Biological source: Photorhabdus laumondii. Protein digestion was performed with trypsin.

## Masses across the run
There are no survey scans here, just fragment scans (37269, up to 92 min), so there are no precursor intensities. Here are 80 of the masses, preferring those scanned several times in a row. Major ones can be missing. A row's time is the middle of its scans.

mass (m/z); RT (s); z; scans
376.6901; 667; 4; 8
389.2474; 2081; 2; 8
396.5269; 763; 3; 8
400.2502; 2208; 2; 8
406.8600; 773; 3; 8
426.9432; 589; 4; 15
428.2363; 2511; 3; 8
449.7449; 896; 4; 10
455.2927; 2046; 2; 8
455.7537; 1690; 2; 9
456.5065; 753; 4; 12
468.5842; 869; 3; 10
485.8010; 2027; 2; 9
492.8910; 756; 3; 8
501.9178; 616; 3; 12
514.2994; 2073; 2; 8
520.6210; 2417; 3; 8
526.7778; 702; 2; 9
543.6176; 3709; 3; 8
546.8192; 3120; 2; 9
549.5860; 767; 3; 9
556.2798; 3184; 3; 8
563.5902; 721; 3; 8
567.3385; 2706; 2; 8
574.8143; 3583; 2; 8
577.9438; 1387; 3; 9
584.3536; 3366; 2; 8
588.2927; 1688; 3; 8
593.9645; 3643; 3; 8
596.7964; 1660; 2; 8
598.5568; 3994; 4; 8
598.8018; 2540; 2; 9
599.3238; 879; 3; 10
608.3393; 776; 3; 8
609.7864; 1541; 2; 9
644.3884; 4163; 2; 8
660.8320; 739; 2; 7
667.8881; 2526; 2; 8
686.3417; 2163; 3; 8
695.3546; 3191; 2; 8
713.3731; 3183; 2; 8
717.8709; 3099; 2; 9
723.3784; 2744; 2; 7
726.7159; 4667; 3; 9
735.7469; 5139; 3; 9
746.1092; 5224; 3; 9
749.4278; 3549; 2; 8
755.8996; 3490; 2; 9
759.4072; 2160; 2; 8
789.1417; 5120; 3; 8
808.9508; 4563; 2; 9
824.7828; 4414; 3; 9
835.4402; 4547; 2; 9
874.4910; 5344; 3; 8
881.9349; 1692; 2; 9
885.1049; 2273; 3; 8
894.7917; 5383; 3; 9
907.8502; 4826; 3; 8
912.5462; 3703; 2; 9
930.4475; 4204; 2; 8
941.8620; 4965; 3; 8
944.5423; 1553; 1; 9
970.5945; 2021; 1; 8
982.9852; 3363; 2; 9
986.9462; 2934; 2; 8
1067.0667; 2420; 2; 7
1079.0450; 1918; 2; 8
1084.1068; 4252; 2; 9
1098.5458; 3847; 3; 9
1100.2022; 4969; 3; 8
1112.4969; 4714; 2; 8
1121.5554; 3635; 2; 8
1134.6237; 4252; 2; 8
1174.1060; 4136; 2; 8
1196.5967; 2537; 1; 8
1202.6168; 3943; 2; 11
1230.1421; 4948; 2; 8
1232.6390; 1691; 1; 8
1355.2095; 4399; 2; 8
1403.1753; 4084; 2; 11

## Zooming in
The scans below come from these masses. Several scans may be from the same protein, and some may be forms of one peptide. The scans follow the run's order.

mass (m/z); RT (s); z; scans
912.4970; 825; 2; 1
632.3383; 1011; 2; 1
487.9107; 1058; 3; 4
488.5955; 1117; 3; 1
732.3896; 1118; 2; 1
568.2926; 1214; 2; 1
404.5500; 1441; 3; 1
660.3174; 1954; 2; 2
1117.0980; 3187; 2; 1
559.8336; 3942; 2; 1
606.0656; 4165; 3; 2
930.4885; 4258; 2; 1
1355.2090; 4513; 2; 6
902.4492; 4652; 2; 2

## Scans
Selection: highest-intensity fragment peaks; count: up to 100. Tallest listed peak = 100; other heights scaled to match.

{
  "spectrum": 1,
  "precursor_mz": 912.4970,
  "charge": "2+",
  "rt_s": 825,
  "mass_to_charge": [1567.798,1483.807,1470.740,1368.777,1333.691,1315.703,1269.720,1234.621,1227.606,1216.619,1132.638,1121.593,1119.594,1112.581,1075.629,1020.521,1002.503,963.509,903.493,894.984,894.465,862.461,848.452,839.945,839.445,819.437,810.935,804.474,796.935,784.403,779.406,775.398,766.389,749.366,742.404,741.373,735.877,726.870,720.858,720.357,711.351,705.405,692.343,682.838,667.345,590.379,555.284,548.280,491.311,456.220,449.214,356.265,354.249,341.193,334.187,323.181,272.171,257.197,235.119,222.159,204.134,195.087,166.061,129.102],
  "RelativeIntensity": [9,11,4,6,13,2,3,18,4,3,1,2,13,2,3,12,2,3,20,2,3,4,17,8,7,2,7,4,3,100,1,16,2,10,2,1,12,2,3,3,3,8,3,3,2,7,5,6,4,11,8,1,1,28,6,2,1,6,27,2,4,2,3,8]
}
Fragment assignments: no ion series assigned
Potential peptides: none found
Some peaks fit a peptide that may have been co-isolated: KKPHVNVGTIGHVDHGK/2 at m/z 912.00, with y2 204.13, b2 257.20, y3 341.19, b3 354.25, y4 456.22, b4 491.31, y5 555.28, b5 590.38, y6 692.34, y7 749.37, y8 862.46, y9 963.51, y10 1020.52, y11 1119.59

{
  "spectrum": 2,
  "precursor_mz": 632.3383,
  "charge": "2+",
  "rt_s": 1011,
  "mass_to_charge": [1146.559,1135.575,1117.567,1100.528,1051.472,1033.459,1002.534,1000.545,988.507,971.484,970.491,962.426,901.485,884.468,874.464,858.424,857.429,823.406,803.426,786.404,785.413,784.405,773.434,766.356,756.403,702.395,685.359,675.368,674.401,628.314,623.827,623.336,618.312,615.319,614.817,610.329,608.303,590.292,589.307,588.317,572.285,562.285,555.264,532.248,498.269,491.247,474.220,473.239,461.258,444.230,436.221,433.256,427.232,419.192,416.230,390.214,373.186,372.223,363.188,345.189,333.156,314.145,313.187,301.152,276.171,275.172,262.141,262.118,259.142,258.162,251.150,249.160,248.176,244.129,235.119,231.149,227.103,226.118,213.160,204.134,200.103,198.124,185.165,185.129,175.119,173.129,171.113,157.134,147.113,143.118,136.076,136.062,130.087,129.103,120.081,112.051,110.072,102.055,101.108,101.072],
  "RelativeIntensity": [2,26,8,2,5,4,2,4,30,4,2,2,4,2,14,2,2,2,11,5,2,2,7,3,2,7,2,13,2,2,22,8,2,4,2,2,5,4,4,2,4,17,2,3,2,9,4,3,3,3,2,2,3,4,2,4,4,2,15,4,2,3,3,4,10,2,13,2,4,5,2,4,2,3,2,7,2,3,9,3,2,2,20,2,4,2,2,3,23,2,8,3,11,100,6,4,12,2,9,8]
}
Fragment assignments: {"147.11": "y1 +K", "262.14": "y2 +D", "363.19": "y3 +T", "491.25": "y4 +Q", "562.29": "y5 +A", "675.37": "y6 +L", "803.43": "y7 +Q", "874.46": "y8 +A", "988.51": "y9 +N", "1135.58": "y10 +F", "276.17": "b2 +KF", "390.21": "b3 +N", "589.31": "b5 +AQ", "702.40": "b6 +L", "773.43": "b7 +A", "901.49": "b8 +Q", "1002.53": "b9 +T", "1117.57": "b10 +D", "129.10": "y1-18", "130.09": "y1-17", "244.13": "y2-18", "473.24": "y4-18", "474.22": "y4-17", "785.41": "y7-18", "786.40": "y7-17", "857.43": "y8-17", "970.49": "y9-18", "971.48": "y9-17", "258.16": "b2-18", "259.14": "b2-17", "373.19": "b3-17", "572.29": "b5-17", "756.40": "b7-17", "884.47": "b8-17", "101.11": "a1", "248.18": "a2", "674.40": "a6", "623.34": "prec-18^2+", "623.83": "prec-17^2+", "157.13": "internal LA-28", "185.13": "internal LA", "200.10": "internal AQ", "262.12": "internal FN", "301.15": "internal AQT", "313.19": "internal AQL", "314.15": "internal NAQ", "333.16": "internal FNA", "427.23": "internal NAQL", "101.07": "immonium Q", "120.08": "immonium F"}
Potential peptides:
* KFNAQLAQTDK 99%

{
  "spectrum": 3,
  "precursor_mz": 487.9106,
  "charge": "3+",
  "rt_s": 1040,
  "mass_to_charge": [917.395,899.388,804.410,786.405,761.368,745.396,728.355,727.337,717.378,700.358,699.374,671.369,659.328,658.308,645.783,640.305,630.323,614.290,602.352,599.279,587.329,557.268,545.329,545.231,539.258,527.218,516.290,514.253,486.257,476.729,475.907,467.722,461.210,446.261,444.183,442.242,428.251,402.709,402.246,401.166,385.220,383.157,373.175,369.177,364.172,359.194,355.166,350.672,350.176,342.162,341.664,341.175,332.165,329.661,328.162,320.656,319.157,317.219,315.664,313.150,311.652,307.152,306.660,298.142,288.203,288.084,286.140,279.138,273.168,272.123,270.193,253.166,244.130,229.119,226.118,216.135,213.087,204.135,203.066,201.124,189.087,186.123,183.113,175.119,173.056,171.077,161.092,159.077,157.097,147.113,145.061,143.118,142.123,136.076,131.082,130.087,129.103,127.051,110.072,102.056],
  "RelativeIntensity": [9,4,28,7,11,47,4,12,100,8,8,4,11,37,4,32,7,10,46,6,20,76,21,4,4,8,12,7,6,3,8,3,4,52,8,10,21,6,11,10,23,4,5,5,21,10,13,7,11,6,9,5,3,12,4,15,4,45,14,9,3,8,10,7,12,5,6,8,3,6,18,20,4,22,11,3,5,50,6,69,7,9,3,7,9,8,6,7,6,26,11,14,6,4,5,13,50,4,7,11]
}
Fragment assignments: {"147.11": "y1 +K", "306.66": "y5^2+", "350.18": "y6^2+ +S", "189.09": "b2 +TS", "129.10": "y1-18", "130.09": "y1-17", "216.14": "y2-18", "298.14": "y5-17^2+", "341.18": "y6-18^2+", "341.66": "y6-17^2+", "171.08": "b2-18", "745.40": "b8-18", "161.09": "a2", "136.08": "immonium Y", "342.16": "y6-17^2+ isotope", "350.67": "y6^2+ isotope"}
Potential peptides:
* TSVSTLSSSYSQSK 50%
* TVNFHINNVM[Oxidation]EK 5%
The evidence is split between these peptides.

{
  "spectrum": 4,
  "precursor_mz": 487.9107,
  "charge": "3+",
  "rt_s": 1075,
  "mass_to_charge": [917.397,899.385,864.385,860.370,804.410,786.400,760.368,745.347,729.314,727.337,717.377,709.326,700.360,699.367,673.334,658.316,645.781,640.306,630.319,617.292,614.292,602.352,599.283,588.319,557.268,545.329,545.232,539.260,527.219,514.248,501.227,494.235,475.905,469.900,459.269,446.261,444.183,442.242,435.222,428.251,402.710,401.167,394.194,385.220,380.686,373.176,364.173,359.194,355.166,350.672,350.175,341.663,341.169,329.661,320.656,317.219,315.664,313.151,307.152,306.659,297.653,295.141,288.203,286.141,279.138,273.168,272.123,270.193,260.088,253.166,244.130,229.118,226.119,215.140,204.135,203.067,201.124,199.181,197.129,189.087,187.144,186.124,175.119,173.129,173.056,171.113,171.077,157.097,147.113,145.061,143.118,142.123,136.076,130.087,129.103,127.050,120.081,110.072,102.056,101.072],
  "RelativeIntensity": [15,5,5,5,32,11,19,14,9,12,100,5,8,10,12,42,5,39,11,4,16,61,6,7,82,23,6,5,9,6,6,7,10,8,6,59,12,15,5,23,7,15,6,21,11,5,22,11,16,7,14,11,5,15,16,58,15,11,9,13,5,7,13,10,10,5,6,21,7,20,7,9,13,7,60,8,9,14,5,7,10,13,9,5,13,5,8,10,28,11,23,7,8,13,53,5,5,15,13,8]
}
Fragment assignments: {"147.11": "y1 +K", "306.66": "y5^2+", "350.18": "y6^2+ +S", "189.09": "b2 +TS", "129.10": "y1-18", "130.09": "y1-17", "297.65": "y5-18^2+", "341.17": "y6-18^2+", "341.66": "y6-17^2+", "171.08": "b2-18", "658.32": "b7-18", "745.35": "b8-18", "101.07": "immonium Q", "136.08": "immonium Y", "350.67": "y6^2+ isotope"}
Potential peptides:
* TSVSTLSSSYSQSK 55%
* TVNFHINNVM[Oxidation]EK 5%
The evidence is split between these peptides.

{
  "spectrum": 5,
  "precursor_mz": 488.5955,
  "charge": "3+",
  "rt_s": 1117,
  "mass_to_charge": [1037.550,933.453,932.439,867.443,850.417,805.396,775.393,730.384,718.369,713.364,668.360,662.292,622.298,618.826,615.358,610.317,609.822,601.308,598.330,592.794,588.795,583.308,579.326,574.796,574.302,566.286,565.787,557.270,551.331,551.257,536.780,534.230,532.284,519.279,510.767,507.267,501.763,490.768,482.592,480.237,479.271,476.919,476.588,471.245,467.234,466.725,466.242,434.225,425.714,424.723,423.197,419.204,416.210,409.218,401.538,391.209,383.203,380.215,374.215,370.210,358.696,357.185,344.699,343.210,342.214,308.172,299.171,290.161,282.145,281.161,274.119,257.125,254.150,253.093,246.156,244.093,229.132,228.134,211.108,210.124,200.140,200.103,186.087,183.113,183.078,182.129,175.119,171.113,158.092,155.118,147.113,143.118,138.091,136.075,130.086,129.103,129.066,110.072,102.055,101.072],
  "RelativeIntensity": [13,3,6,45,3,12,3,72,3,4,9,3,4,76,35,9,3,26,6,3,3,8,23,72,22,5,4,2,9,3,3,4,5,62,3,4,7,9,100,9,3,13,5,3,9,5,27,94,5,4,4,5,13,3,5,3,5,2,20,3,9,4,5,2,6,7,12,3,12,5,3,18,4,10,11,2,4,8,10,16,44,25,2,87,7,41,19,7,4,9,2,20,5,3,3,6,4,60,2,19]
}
Fragment assignments: {"175.12": "y1 +R", "246.16": "y2 +A", "374.22": "y3 +Q", "615.36": "y5 +QL", "730.38": "y6 +D", "867.44": "y7 +H", "434.23": "y7^2+", "490.77": "y8^2+ +I", "1037.55": "y9 +G", "519.28": "y9^2+", "583.31": "y10^2+ +Q", "618.83": "y11^2+ +A", "668.36": "y12^2+ +V", "228.13": "b2 +QV", "299.17": "b3 +A", "158.09": "y1-17", "229.13": "y2-17", "357.19": "y3-17", "598.33": "y5-17", "713.36": "y6-17", "850.42": "y7-17", "425.71": "y7-17^2+", "510.77": "y9-17^2+", "574.30": "y10-18^2+", "574.80": "y10-17^2+", "610.32": "y11-17^2+", "210.12": "b2-18", "211.11": "b2-17", "281.16": "b3-18", "282.15": "b3-17", "409.22": "b4-18", "466.24": "b5-18", "579.33": "b6-18", "358.70": "b7-18^2+", "416.21": "b8-18^2+", "480.24": "b9-18^2+", "536.78": "b10-18^2+", "601.31": "b11-17^2+", "101.07": "a1", "200.14": "a2", "482.59": "prec-18^3+", "143.12": "internal VA-28", "171.11": "internal VA", "186.09": "internal QG", "200.10": "internal AQ", "244.09": "internal DQ", "253.09": "internal HD", "257.13": "internal AQG", "308.17": "internal GIH", "370.21": "internal QLQ", "423.20": "internal GIHD", "110.07": "immonium H"}
Potential peptides:
* QVAQGIHDQLQAR 99%

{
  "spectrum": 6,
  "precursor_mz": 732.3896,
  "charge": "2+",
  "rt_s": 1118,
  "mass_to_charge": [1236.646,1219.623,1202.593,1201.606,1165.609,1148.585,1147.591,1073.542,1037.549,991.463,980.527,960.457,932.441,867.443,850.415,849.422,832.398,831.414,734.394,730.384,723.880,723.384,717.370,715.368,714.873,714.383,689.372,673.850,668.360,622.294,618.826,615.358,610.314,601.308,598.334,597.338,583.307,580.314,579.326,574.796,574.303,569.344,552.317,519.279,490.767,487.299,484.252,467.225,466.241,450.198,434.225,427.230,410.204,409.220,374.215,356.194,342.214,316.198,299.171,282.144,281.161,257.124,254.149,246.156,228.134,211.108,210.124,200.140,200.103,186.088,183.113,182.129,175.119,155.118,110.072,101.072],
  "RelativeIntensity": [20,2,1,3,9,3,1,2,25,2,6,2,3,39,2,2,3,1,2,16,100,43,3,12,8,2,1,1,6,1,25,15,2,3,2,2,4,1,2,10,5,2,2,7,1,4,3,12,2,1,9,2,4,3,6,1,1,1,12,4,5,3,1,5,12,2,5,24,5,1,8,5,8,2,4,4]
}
The same neutral mass as scan 5, in a different charge state and at about the same time. The peaks in common include scan 5's y7, y7^2+, y8^2+, y9, y9^2+, y10^2+, y11^2+ and y12^2+.
Fragment assignments: {"175.12": "y1 +R", "246.16": "y2 +A", "374.22": "y3 +Q", "487.30": "y4 +L", "615.36": "y5 +Q", "730.38": "y6 +D", "867.44": "y7 +H", "434.23": "y7^2+", "980.53": "y8 +I", "490.77": "y8^2+", "1037.55": "y9 +G", "519.28": "y9^2+", "1165.61": "y10 +Q", "583.31": "y10^2+", "1236.65": "y11 +A", "618.83": "y11^2+", "668.36": "y12^2+ +V", "228.13": "b2 +QV", "299.17": "b3 +A", "427.23": "b4 +Q", "484.25": "b5 +G", "597.34": "b6 +I", "734.39": "b7 +H", "849.42": "b8 +D", "598.33": "y5-17", "850.42": "y7-17", "1147.59": "y10-18", "1148.59": "y10-17", "574.30": "y10-18^2+", "574.80": "y10-17^2+", "1219.62": "y11-17", "610.31": "y11-17^2+", "210.12": "b2-18", "211.11": "b2-17", "281.16": "b3-18", "282.14": "b3-17", "409.22": "b4-18", "410.20": "b4-17", "466.24": "b5-18", "467.23": "b5-17", "579.33": "b6-18", "580.31": "b6-17", "717.37": "b7-17", "831.41": "b8-18", "832.40": "b8-17", "960.46": "b9-17", "1073.54": "b10-17", "1201.61": "b11-17", "601.31": "b11-17^2+", "101.07": "a1", "200.14": "a2", "569.34": "a6", "723.38": "prec-18^2+", "723.88": "prec-17^2+", "186.09": "internal QG", "200.10": "internal AQ", "257.12": "internal AQG", "356.19": "internal VAQG", "110.07": "immonium H", "1202.59": "b11-17 isotope"}
Potential peptides:
* QVAQGIHDQLQAR 99%

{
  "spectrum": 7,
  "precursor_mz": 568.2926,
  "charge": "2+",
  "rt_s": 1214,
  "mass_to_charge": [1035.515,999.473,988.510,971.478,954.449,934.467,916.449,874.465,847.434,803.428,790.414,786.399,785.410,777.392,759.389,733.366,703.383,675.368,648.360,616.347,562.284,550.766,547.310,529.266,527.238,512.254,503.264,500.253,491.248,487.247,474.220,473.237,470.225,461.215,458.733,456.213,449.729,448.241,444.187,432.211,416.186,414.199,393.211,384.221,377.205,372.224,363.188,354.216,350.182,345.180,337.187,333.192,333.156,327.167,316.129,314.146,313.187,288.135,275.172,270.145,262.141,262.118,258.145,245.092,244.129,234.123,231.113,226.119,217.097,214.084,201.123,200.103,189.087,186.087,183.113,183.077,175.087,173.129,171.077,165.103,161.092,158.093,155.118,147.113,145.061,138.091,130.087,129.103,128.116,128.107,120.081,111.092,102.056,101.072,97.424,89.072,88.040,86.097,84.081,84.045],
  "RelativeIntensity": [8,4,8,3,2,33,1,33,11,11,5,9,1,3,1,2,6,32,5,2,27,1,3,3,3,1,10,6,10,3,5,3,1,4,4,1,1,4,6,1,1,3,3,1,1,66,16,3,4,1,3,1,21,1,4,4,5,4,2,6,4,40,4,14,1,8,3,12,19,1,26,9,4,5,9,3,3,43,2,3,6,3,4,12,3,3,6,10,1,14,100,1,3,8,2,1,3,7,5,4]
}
Relative to scan 2, this peptide measures about 128.09 Da lighter. Recurring here: scan 2's y1, y2, y3, y4, y5, y6, y7 and y9. Shifted by that mass: scan 2's b3 to 262.12 (b2 here), b5 to 461.22 (b4 here).
Fragment assignments: {"147.11": "y1 +K", "262.14": "y2 +D", "363.19": "y3 +T", "491.25": "y4 +Q", "562.28": "y5 +A", "675.37": "y6 +L", "803.43": "y7 +Q", "988.51": "y9 +NA", "262.12": "b2 +FN", "333.16": "b3 +A", "461.22": "b4 +Q", "129.10": "y1-18", "130.09": "y1-17", "244.13": "y2-18", "345.18": "y3-18", "473.24": "y4-18", "474.22": "y4-17", "785.41": "y7-18", "786.40": "y7-17", "393.21": "y7-18^2+", "245.09": "b2-17", "316.13": "b3-17", "444.19": "b4-17", "234.12": "a2", "158.09": "internal NA-28", "186.09": "internal NA", "200.10": "internal AQ", "313.19": "internal AQL", "314.15": "internal NAQ", "384.22": "internal AQLA", "84.05": "immonium Q-17", "84.08": "immonium K-17", "86.10": "immonium L/I", "88.04": "immonium D", "101.07": "immonium Q", "120.08": "immonium F"}
Potential peptides:
* FNAQLAQTDK 99%
Likely interfering peptide: VTSGSSLMPQK/2 at m/z 567.80, with b2 201.12, y2 275.17, y3 372.22, b5 432.21, y4 503.26, y5 616.35, y6 703.38, y7 790.41, y8 847.43, y9 934.47, y10 1035.52

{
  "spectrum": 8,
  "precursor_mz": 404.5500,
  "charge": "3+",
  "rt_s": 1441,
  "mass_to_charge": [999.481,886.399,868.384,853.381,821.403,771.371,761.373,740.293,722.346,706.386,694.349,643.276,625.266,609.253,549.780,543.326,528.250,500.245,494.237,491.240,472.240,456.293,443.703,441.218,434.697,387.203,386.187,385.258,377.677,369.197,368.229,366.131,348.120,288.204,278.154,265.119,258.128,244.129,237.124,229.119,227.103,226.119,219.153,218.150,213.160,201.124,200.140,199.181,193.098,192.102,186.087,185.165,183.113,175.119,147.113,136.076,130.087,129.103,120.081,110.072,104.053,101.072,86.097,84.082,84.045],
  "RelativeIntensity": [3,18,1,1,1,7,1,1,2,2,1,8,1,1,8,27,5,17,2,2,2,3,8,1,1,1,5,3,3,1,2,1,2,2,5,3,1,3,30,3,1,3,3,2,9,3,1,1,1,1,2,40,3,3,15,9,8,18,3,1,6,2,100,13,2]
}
Fragment assignments: {"147.11": "y1 +K", "278.15": "y2 +M", "441.22": "y3 +Y", "528.25": "y4 +S", "643.28": "y5 +D", "771.37": "y6 +K", "386.19": "y6^2+", "886.40": "y7 +D", "443.70": "y7^2+", "999.48": "y8 +L", "500.25": "y8^2+", "549.78": "y9^2+ +V", "213.16": "b2 +IV", "129.10": "y1-18", "130.09": "y1-17", "625.27": "y5-18", "377.68": "y6-17^2+", "868.38": "y7-18", "434.70": "y7-18^2+", "491.24": "y8-18^2+", "185.17": "a2", "201.12": "internal LD-28", "229.12": "internal LD", "244.13": "internal DK", "348.12": "internal DSY-18", "366.13": "internal DSY", "472.24": "internal LDKD", "84.08": "immonium K-17", "86.10": "immonium L/I", "104.05": "immonium M", "136.08": "immonium Y"}
Potential peptides:
* IVLDKDSYMK 99%

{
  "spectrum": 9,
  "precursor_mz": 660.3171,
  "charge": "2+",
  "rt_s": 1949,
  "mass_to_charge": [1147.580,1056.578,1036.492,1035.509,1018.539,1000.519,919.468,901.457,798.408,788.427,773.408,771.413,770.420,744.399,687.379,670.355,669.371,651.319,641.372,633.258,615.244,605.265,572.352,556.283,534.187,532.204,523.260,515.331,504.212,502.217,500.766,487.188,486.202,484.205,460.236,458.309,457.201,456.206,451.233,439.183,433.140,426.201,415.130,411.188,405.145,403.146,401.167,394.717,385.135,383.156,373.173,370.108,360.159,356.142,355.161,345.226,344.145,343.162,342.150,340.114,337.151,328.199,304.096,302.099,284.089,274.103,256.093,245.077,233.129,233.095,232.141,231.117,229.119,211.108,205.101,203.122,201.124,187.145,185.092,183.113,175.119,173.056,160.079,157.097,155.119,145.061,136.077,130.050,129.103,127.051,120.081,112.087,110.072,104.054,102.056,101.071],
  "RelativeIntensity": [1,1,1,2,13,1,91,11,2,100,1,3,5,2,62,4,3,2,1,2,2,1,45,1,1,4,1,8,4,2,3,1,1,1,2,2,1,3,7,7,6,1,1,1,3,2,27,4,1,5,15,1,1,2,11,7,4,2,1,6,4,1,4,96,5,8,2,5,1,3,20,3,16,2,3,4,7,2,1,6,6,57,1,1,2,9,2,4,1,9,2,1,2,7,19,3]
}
Fragment assignments: no ion series assigned
Potential peptides: none found

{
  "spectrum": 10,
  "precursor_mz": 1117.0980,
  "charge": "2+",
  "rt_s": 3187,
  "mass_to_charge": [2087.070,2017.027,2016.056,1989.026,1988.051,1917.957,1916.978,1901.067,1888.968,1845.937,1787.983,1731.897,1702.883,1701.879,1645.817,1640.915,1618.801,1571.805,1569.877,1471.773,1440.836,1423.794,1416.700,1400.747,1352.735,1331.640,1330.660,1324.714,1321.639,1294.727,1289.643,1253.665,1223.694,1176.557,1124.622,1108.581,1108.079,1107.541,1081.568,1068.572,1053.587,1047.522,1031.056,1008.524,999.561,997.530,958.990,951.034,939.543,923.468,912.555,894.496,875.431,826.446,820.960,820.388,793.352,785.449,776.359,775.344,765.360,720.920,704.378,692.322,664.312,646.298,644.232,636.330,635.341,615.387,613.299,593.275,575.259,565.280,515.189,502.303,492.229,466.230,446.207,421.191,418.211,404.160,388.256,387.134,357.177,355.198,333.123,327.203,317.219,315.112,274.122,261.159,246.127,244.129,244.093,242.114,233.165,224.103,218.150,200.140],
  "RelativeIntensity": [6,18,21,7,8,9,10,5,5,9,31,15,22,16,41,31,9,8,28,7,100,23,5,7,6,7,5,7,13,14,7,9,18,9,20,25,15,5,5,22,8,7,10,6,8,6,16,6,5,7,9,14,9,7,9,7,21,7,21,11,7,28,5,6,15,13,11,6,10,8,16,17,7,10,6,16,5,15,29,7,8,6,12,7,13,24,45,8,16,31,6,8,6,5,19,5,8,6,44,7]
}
Fragment assignments: {"218.15": "y2 +AK", "317.22": "y3 +V", "388.26": "y4 +A", "502.30": "y5 +N", "615.39": "y6 +I", "912.56": "y9 +PTV", "1440.84": "y13", "720.92": "y13^2+", "1569.88": "y14 +E", "785.45": "y14^2+", "1640.92": "y15 +A", "820.96": "y15^2+", "1787.98": "y16 +F", "894.50": "y16^2+", "1901.07": "y17 +I", "951.03": "y17^2+", "1031.06": "y18^2+ +C[Carbamidomethyl]", "1081.57": "y19^2+ +T", "333.12": "b3 +ATC[Carbamidomethyl]", "446.21": "b4 +I", "593.28": "b5 +F", "664.31": "b6 +A", "793.35": "b7 +E", "1321.64": "b11", "1618.80": "b14 +PTV", "1731.90": "b15 +I", "1845.94": "b16 +N", "923.47": "b16^2+", "1916.98": "b17 +A", "958.99": "b17^2+", "2016.06": "b18 +V", "1008.52": "b18^2+", "2087.07": "b19 +A", "200.14": "y2-18", "1423.79": "y13-17", "315.11": "b3-18", "575.26": "b5-18", "646.30": "b6-18", "775.34": "b7-18", "418.21": "a4", "565.28": "a5", "765.36": "a7", "1888.97": "a17", "1988.05": "a18", "1108.08": "prec-18^2+", "1108.58": "prec-17^2+", "233.17": "internal IF-28", "246.13": "internal C[Carbamidomethyl]I-28", "261.16": "internal IF", "274.12": "internal C[Carbamidomethyl]I", "327.20": "internal VIN", "421.19": "internal C[Carbamidomethyl]IF", "492.23": "internal C[Carbamidomethyl]IFA", "1917.96": "b17 isotope", "1989.03": "a18 isotope", "2017.03": "b18 isotope"}
Potential peptides:
* ATC[Carbamidomethyl]IFAEPQFRPTVINAVAK 99%

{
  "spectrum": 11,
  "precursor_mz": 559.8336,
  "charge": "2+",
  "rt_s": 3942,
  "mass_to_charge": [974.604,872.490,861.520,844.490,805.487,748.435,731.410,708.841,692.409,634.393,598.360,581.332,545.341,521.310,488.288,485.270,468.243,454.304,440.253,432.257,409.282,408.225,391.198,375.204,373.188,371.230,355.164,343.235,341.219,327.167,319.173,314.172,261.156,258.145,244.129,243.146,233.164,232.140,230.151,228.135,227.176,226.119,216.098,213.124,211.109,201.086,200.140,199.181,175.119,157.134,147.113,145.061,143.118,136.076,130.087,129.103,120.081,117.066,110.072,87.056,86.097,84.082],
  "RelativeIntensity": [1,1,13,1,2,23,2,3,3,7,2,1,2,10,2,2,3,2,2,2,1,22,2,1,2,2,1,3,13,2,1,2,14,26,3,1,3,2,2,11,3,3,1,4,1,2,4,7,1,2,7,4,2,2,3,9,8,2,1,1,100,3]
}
Fragment assignments: {"147.11": "y1 +K", "261.16": "y2 +N", "408.23": "y3 +F", "521.31": "y4 +I", "634.39": "y5 +L", "748.44": "y6 +N", "861.52": "y7 +I", "974.60": "y8 +L", "145.06": "b2 +SG", "258.15": "b3 +L", "371.23": "b4 +I", "485.27": "b5 +N", "598.36": "b6 +L", "129.10": "y1-18", "130.09": "y1-17", "243.15": "y2-18", "244.13": "y2-17", "391.20": "y3-17", "731.41": "y6-17", "844.49": "y7-17", "468.24": "b5-17", "581.33": "b6-17", "117.07": "a2", "230.15": "a3", "343.24": "a4", "199.18": "internal LI-28", "200.14": "internal IN-28", "227.18": "internal LI", "228.14": "internal IN", "341.22": "internal LIN", "375.20": "internal IFN", "454.30": "internal LINL", "488.29": "internal NLIF", "84.08": "immonium K-17", "86.10": "immonium L/I", "87.06": "immonium N", "120.08": "immonium F"}
Potential peptides:
* SGLINLIFNK 99%

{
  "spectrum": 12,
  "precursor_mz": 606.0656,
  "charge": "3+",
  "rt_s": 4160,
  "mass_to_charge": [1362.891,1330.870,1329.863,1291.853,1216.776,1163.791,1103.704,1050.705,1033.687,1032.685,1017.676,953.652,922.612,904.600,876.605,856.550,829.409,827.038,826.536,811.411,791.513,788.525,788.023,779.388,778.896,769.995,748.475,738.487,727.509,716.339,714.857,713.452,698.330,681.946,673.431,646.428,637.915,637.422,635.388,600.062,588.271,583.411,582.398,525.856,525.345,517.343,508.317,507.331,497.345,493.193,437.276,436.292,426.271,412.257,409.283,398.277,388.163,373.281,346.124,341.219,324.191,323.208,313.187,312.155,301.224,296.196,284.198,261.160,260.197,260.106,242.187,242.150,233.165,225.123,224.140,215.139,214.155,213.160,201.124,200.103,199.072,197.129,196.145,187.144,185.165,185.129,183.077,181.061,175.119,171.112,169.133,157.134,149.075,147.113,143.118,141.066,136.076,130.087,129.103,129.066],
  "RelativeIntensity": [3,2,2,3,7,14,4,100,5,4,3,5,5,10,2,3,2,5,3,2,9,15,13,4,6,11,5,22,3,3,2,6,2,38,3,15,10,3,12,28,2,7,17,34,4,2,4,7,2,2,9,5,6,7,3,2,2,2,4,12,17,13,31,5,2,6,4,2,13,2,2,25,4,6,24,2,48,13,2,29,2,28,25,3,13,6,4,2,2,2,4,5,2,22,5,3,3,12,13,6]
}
Fragment assignments: {"147.11": "y1 +K", "260.20": "y2 +L", "373.28": "y3 +L", "187.14": "y3^2+", "953.65": "y8", "1050.71": "y9 +P", "525.86": "y9^2+", "1163.79": "y10 +L", "582.40": "y10^2+", "1291.85": "y11 +Q", "646.43": "y11^2+", "1362.89": "y12 +A", "681.95": "y12^2+", "738.49": "y13^2+ +L", "788.02": "y14^2+ +V", "242.15": "b2 +QL", "341.22": "b3 +V", "525.35": "b5 +LA", "129.10": "y1-18", "130.09": "y1-17", "242.19": "y2-18", "1032.69": "y9-18", "1033.69": "y9-17", "517.34": "y9-17^2+", "637.42": "y11-18^2+", "637.92": "y11-17^2+", "673.43": "y12-17^2+", "224.14": "b2-18", "225.12": "b2-17", "323.21": "b3-18", "324.19": "b3-17", "436.29": "b4-18", "437.28": "b4-17", "507.33": "b5-18", "508.32": "b5-17", "635.39": "b6-18", "748.48": "b7-18", "713.45": "b13-18^2+", "770.00": "b14-18^2+", "826.54": "b15-18^2+", "214.16": "a2", "497.35": "a5", "600.06": "prec-18^3+", "157.13": "internal LA-28", "185.13": "internal LA", "185.17": "internal LV-28", "197.13": "internal TI-18", "200.10": "internal AQ", "213.16": "internal LV", "215.14": "internal TI", "284.20": "internal VLA", "313.19": "internal LAQ", "412.26": "internal VLAQ", "426.27": "internal LAQL", "788.53": "y14^2+ isotope", "827.04": "b15-18^2+ isotope"}
Potential peptides:
* QLVLAQLPTIRPLLLK 99%

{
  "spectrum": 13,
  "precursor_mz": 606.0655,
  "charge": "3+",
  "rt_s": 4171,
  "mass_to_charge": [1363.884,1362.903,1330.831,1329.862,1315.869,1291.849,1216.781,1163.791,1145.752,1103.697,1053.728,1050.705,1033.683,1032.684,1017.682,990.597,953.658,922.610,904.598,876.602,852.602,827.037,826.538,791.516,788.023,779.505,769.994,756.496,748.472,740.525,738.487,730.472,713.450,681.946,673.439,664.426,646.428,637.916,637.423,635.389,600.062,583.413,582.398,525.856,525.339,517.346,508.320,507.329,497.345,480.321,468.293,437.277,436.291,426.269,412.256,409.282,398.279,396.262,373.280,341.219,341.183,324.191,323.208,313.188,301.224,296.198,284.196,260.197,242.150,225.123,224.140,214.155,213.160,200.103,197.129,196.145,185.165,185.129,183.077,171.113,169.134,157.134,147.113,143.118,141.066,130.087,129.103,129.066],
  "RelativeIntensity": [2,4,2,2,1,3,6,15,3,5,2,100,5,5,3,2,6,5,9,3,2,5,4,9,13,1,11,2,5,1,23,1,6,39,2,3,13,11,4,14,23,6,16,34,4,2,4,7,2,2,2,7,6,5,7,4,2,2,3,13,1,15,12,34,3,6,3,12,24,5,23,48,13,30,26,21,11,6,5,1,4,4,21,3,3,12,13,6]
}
Same precursor as scan 12 and at about the same time. The peaks in common include scan 12's y9^2+, y10, y10^2+, y11, y11^2+, y12^2+, y13^2+ and y14^2+.
Fragment assignments: {"147.11": "y1 +K", "260.20": "y2 +L", "373.28": "y3 +L", "583.41": "y5 +PL", "852.60": "y7 +IR", "953.66": "y8 +T", "1050.71": "y9 +P", "525.86": "y9^2+", "1163.79": "y10 +L", "582.40": "y10^2+", "1291.85": "y11 +Q", "646.43": "y11^2+", "681.95": "y12^2+ +A", "738.49": "y13^2+ +L", "788.02": "y14^2+ +V", "242.15": "b2 +QL", "341.22": "b3 +V", "525.34": "b5 +LA", "1330.83": "b12", "129.10": "y1-18", "130.09": "y1-17", "1033.68": "y9-17", "517.35": "y9-17^2+", "637.42": "y11-18^2+", "637.92": "y11-17^2+", "673.44": "y12-17^2+", "779.51": "y14-17^2+", "224.14": "b2-18", "225.12": "b2-17", "323.21": "b3-18", "324.19": "b3-17", "436.29": "b4-18", "437.28": "b4-17", "507.33": "b5-18", "635.39": "b6-18", "748.47": "b7-18", "713.45": "b13-18^2+", "769.99": "b14-18^2+", "826.54": "b15-18^2+", "214.16": "a2", "497.35": "a5", "600.06": "prec-18^3+", "157.13": "internal LA-28", "185.13": "internal LA", "185.17": "internal LV-28", "200.10": "internal AQ", "213.16": "internal LV", "284.20": "internal VLA", "313.19": "internal LAQ", "412.26": "internal VLAQ", "426.27": "internal LAQL", "468.29": "internal PTIR", "827.04": "b15-18^2+ isotope"}
Potential peptides:
* QLVLAQLPTIRPLLLK 99%

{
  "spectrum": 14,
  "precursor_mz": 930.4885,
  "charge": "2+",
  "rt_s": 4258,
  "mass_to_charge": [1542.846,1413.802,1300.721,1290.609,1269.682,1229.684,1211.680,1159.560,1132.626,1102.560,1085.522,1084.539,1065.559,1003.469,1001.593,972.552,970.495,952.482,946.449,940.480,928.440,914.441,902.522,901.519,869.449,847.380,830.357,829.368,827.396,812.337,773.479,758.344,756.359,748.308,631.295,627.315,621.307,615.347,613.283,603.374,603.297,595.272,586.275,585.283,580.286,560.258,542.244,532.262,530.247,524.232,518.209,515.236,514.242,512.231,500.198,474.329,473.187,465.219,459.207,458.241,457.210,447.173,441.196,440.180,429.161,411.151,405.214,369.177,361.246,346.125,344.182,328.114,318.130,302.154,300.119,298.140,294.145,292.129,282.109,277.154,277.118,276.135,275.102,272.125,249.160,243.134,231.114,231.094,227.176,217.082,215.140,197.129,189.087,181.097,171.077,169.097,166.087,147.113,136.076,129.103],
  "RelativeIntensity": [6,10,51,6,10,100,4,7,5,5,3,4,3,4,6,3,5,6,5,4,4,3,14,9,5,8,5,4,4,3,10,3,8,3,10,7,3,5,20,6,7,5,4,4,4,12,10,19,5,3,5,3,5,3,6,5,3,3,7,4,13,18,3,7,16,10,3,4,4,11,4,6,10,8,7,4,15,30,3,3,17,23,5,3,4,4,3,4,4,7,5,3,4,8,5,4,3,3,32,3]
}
Fragment assignments: no ion series assigned
Potential peptides: unassigned
Some peaks fit a peptide that may have been co-isolated: ATGTSTDNVVGVGMIYQF/2 at m/z 930.44, with y1 166.09, y2 294.15, y3 457.21, b8 748.31, y6 758.34, b9 847.38, y8 914.44, b10 946.45, b11 1003.47, b13 1159.56, b14 1290.61

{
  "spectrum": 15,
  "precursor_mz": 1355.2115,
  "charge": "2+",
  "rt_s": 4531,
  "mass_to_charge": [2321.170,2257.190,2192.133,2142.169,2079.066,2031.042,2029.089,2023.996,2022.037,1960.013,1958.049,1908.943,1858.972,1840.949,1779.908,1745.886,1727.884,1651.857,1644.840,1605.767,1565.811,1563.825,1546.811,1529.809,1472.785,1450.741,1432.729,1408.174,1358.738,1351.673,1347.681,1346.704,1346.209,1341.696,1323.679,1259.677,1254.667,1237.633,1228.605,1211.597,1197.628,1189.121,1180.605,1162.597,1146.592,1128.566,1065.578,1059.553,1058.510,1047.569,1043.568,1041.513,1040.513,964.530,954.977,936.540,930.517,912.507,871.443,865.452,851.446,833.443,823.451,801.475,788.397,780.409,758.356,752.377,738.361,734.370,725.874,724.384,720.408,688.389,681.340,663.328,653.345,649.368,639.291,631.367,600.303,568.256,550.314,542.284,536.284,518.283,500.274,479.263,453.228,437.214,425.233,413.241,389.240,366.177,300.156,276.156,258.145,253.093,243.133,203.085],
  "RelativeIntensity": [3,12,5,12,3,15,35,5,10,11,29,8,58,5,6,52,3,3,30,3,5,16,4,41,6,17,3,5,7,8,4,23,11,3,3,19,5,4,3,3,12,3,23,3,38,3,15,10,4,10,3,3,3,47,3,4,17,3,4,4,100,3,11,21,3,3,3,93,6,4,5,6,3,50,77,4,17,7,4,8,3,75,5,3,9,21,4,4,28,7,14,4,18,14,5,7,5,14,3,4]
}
Fragment assignments: no ion series assigned
Potential peptides: unknown

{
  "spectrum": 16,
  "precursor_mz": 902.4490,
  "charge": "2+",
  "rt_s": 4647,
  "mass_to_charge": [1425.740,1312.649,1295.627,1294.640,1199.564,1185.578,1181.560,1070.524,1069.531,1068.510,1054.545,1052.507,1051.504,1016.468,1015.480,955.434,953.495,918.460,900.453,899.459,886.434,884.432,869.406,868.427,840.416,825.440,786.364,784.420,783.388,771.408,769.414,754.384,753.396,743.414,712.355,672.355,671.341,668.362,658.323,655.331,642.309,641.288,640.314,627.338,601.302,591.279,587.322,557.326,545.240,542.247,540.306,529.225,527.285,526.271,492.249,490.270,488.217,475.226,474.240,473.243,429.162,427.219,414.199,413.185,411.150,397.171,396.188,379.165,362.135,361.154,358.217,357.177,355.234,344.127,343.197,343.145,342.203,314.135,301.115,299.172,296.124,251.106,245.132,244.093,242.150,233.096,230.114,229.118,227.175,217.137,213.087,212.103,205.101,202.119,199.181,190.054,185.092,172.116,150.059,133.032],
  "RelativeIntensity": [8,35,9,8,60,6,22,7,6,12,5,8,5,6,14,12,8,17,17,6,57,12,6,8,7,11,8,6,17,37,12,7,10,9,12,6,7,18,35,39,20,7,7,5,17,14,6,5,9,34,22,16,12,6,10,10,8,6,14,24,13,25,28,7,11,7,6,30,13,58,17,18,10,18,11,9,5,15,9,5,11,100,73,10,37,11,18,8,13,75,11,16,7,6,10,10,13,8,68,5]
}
Fragment assignments: no ion series assigned
Potential peptides: no peptide assigned

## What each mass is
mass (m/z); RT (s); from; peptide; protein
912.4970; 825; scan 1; unknown; -
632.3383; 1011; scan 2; KFNAQLAQTDK; znuA
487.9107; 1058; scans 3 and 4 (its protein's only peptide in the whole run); TSVSTLSSSYSQSK (uncertain); Fimbria/pilus outer membrane usher protein (A0A6L9JVW0), if the peptide is right (rests on one peptide)
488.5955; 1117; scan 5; QVAQGIHDQLQAR; znuA
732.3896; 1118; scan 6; QVAQGIHDQLQAR; znuA
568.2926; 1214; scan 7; FNAQLAQTDK; znuA
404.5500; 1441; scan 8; IVLDKDSYMK; znuA
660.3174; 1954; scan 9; unknown; -
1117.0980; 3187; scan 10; ATC[Carbamidomethyl]IFAEPQFRPTVINAVAK; znuA
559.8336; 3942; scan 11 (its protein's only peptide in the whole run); SGLINLIFNK; Transposase, IS5 ssgr, IS427 family (Q7M7D3) (rests on one peptide)
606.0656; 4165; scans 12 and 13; QLVLAQLPTIRPLLLK; znuA
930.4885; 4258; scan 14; unknown; -
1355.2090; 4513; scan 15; unknown; -
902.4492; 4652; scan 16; unknown; -

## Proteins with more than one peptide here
- Scans 2, 5, 6, 7, 8, 10, 12 and 13: 6 peptides of High-affinity zinc uptake system protein ZnuA (znuA, A0A6L9JHZ5). These scans cover residues 107-122, 160-172, 186-196, 257-276 and 292-301 of its 315 residues.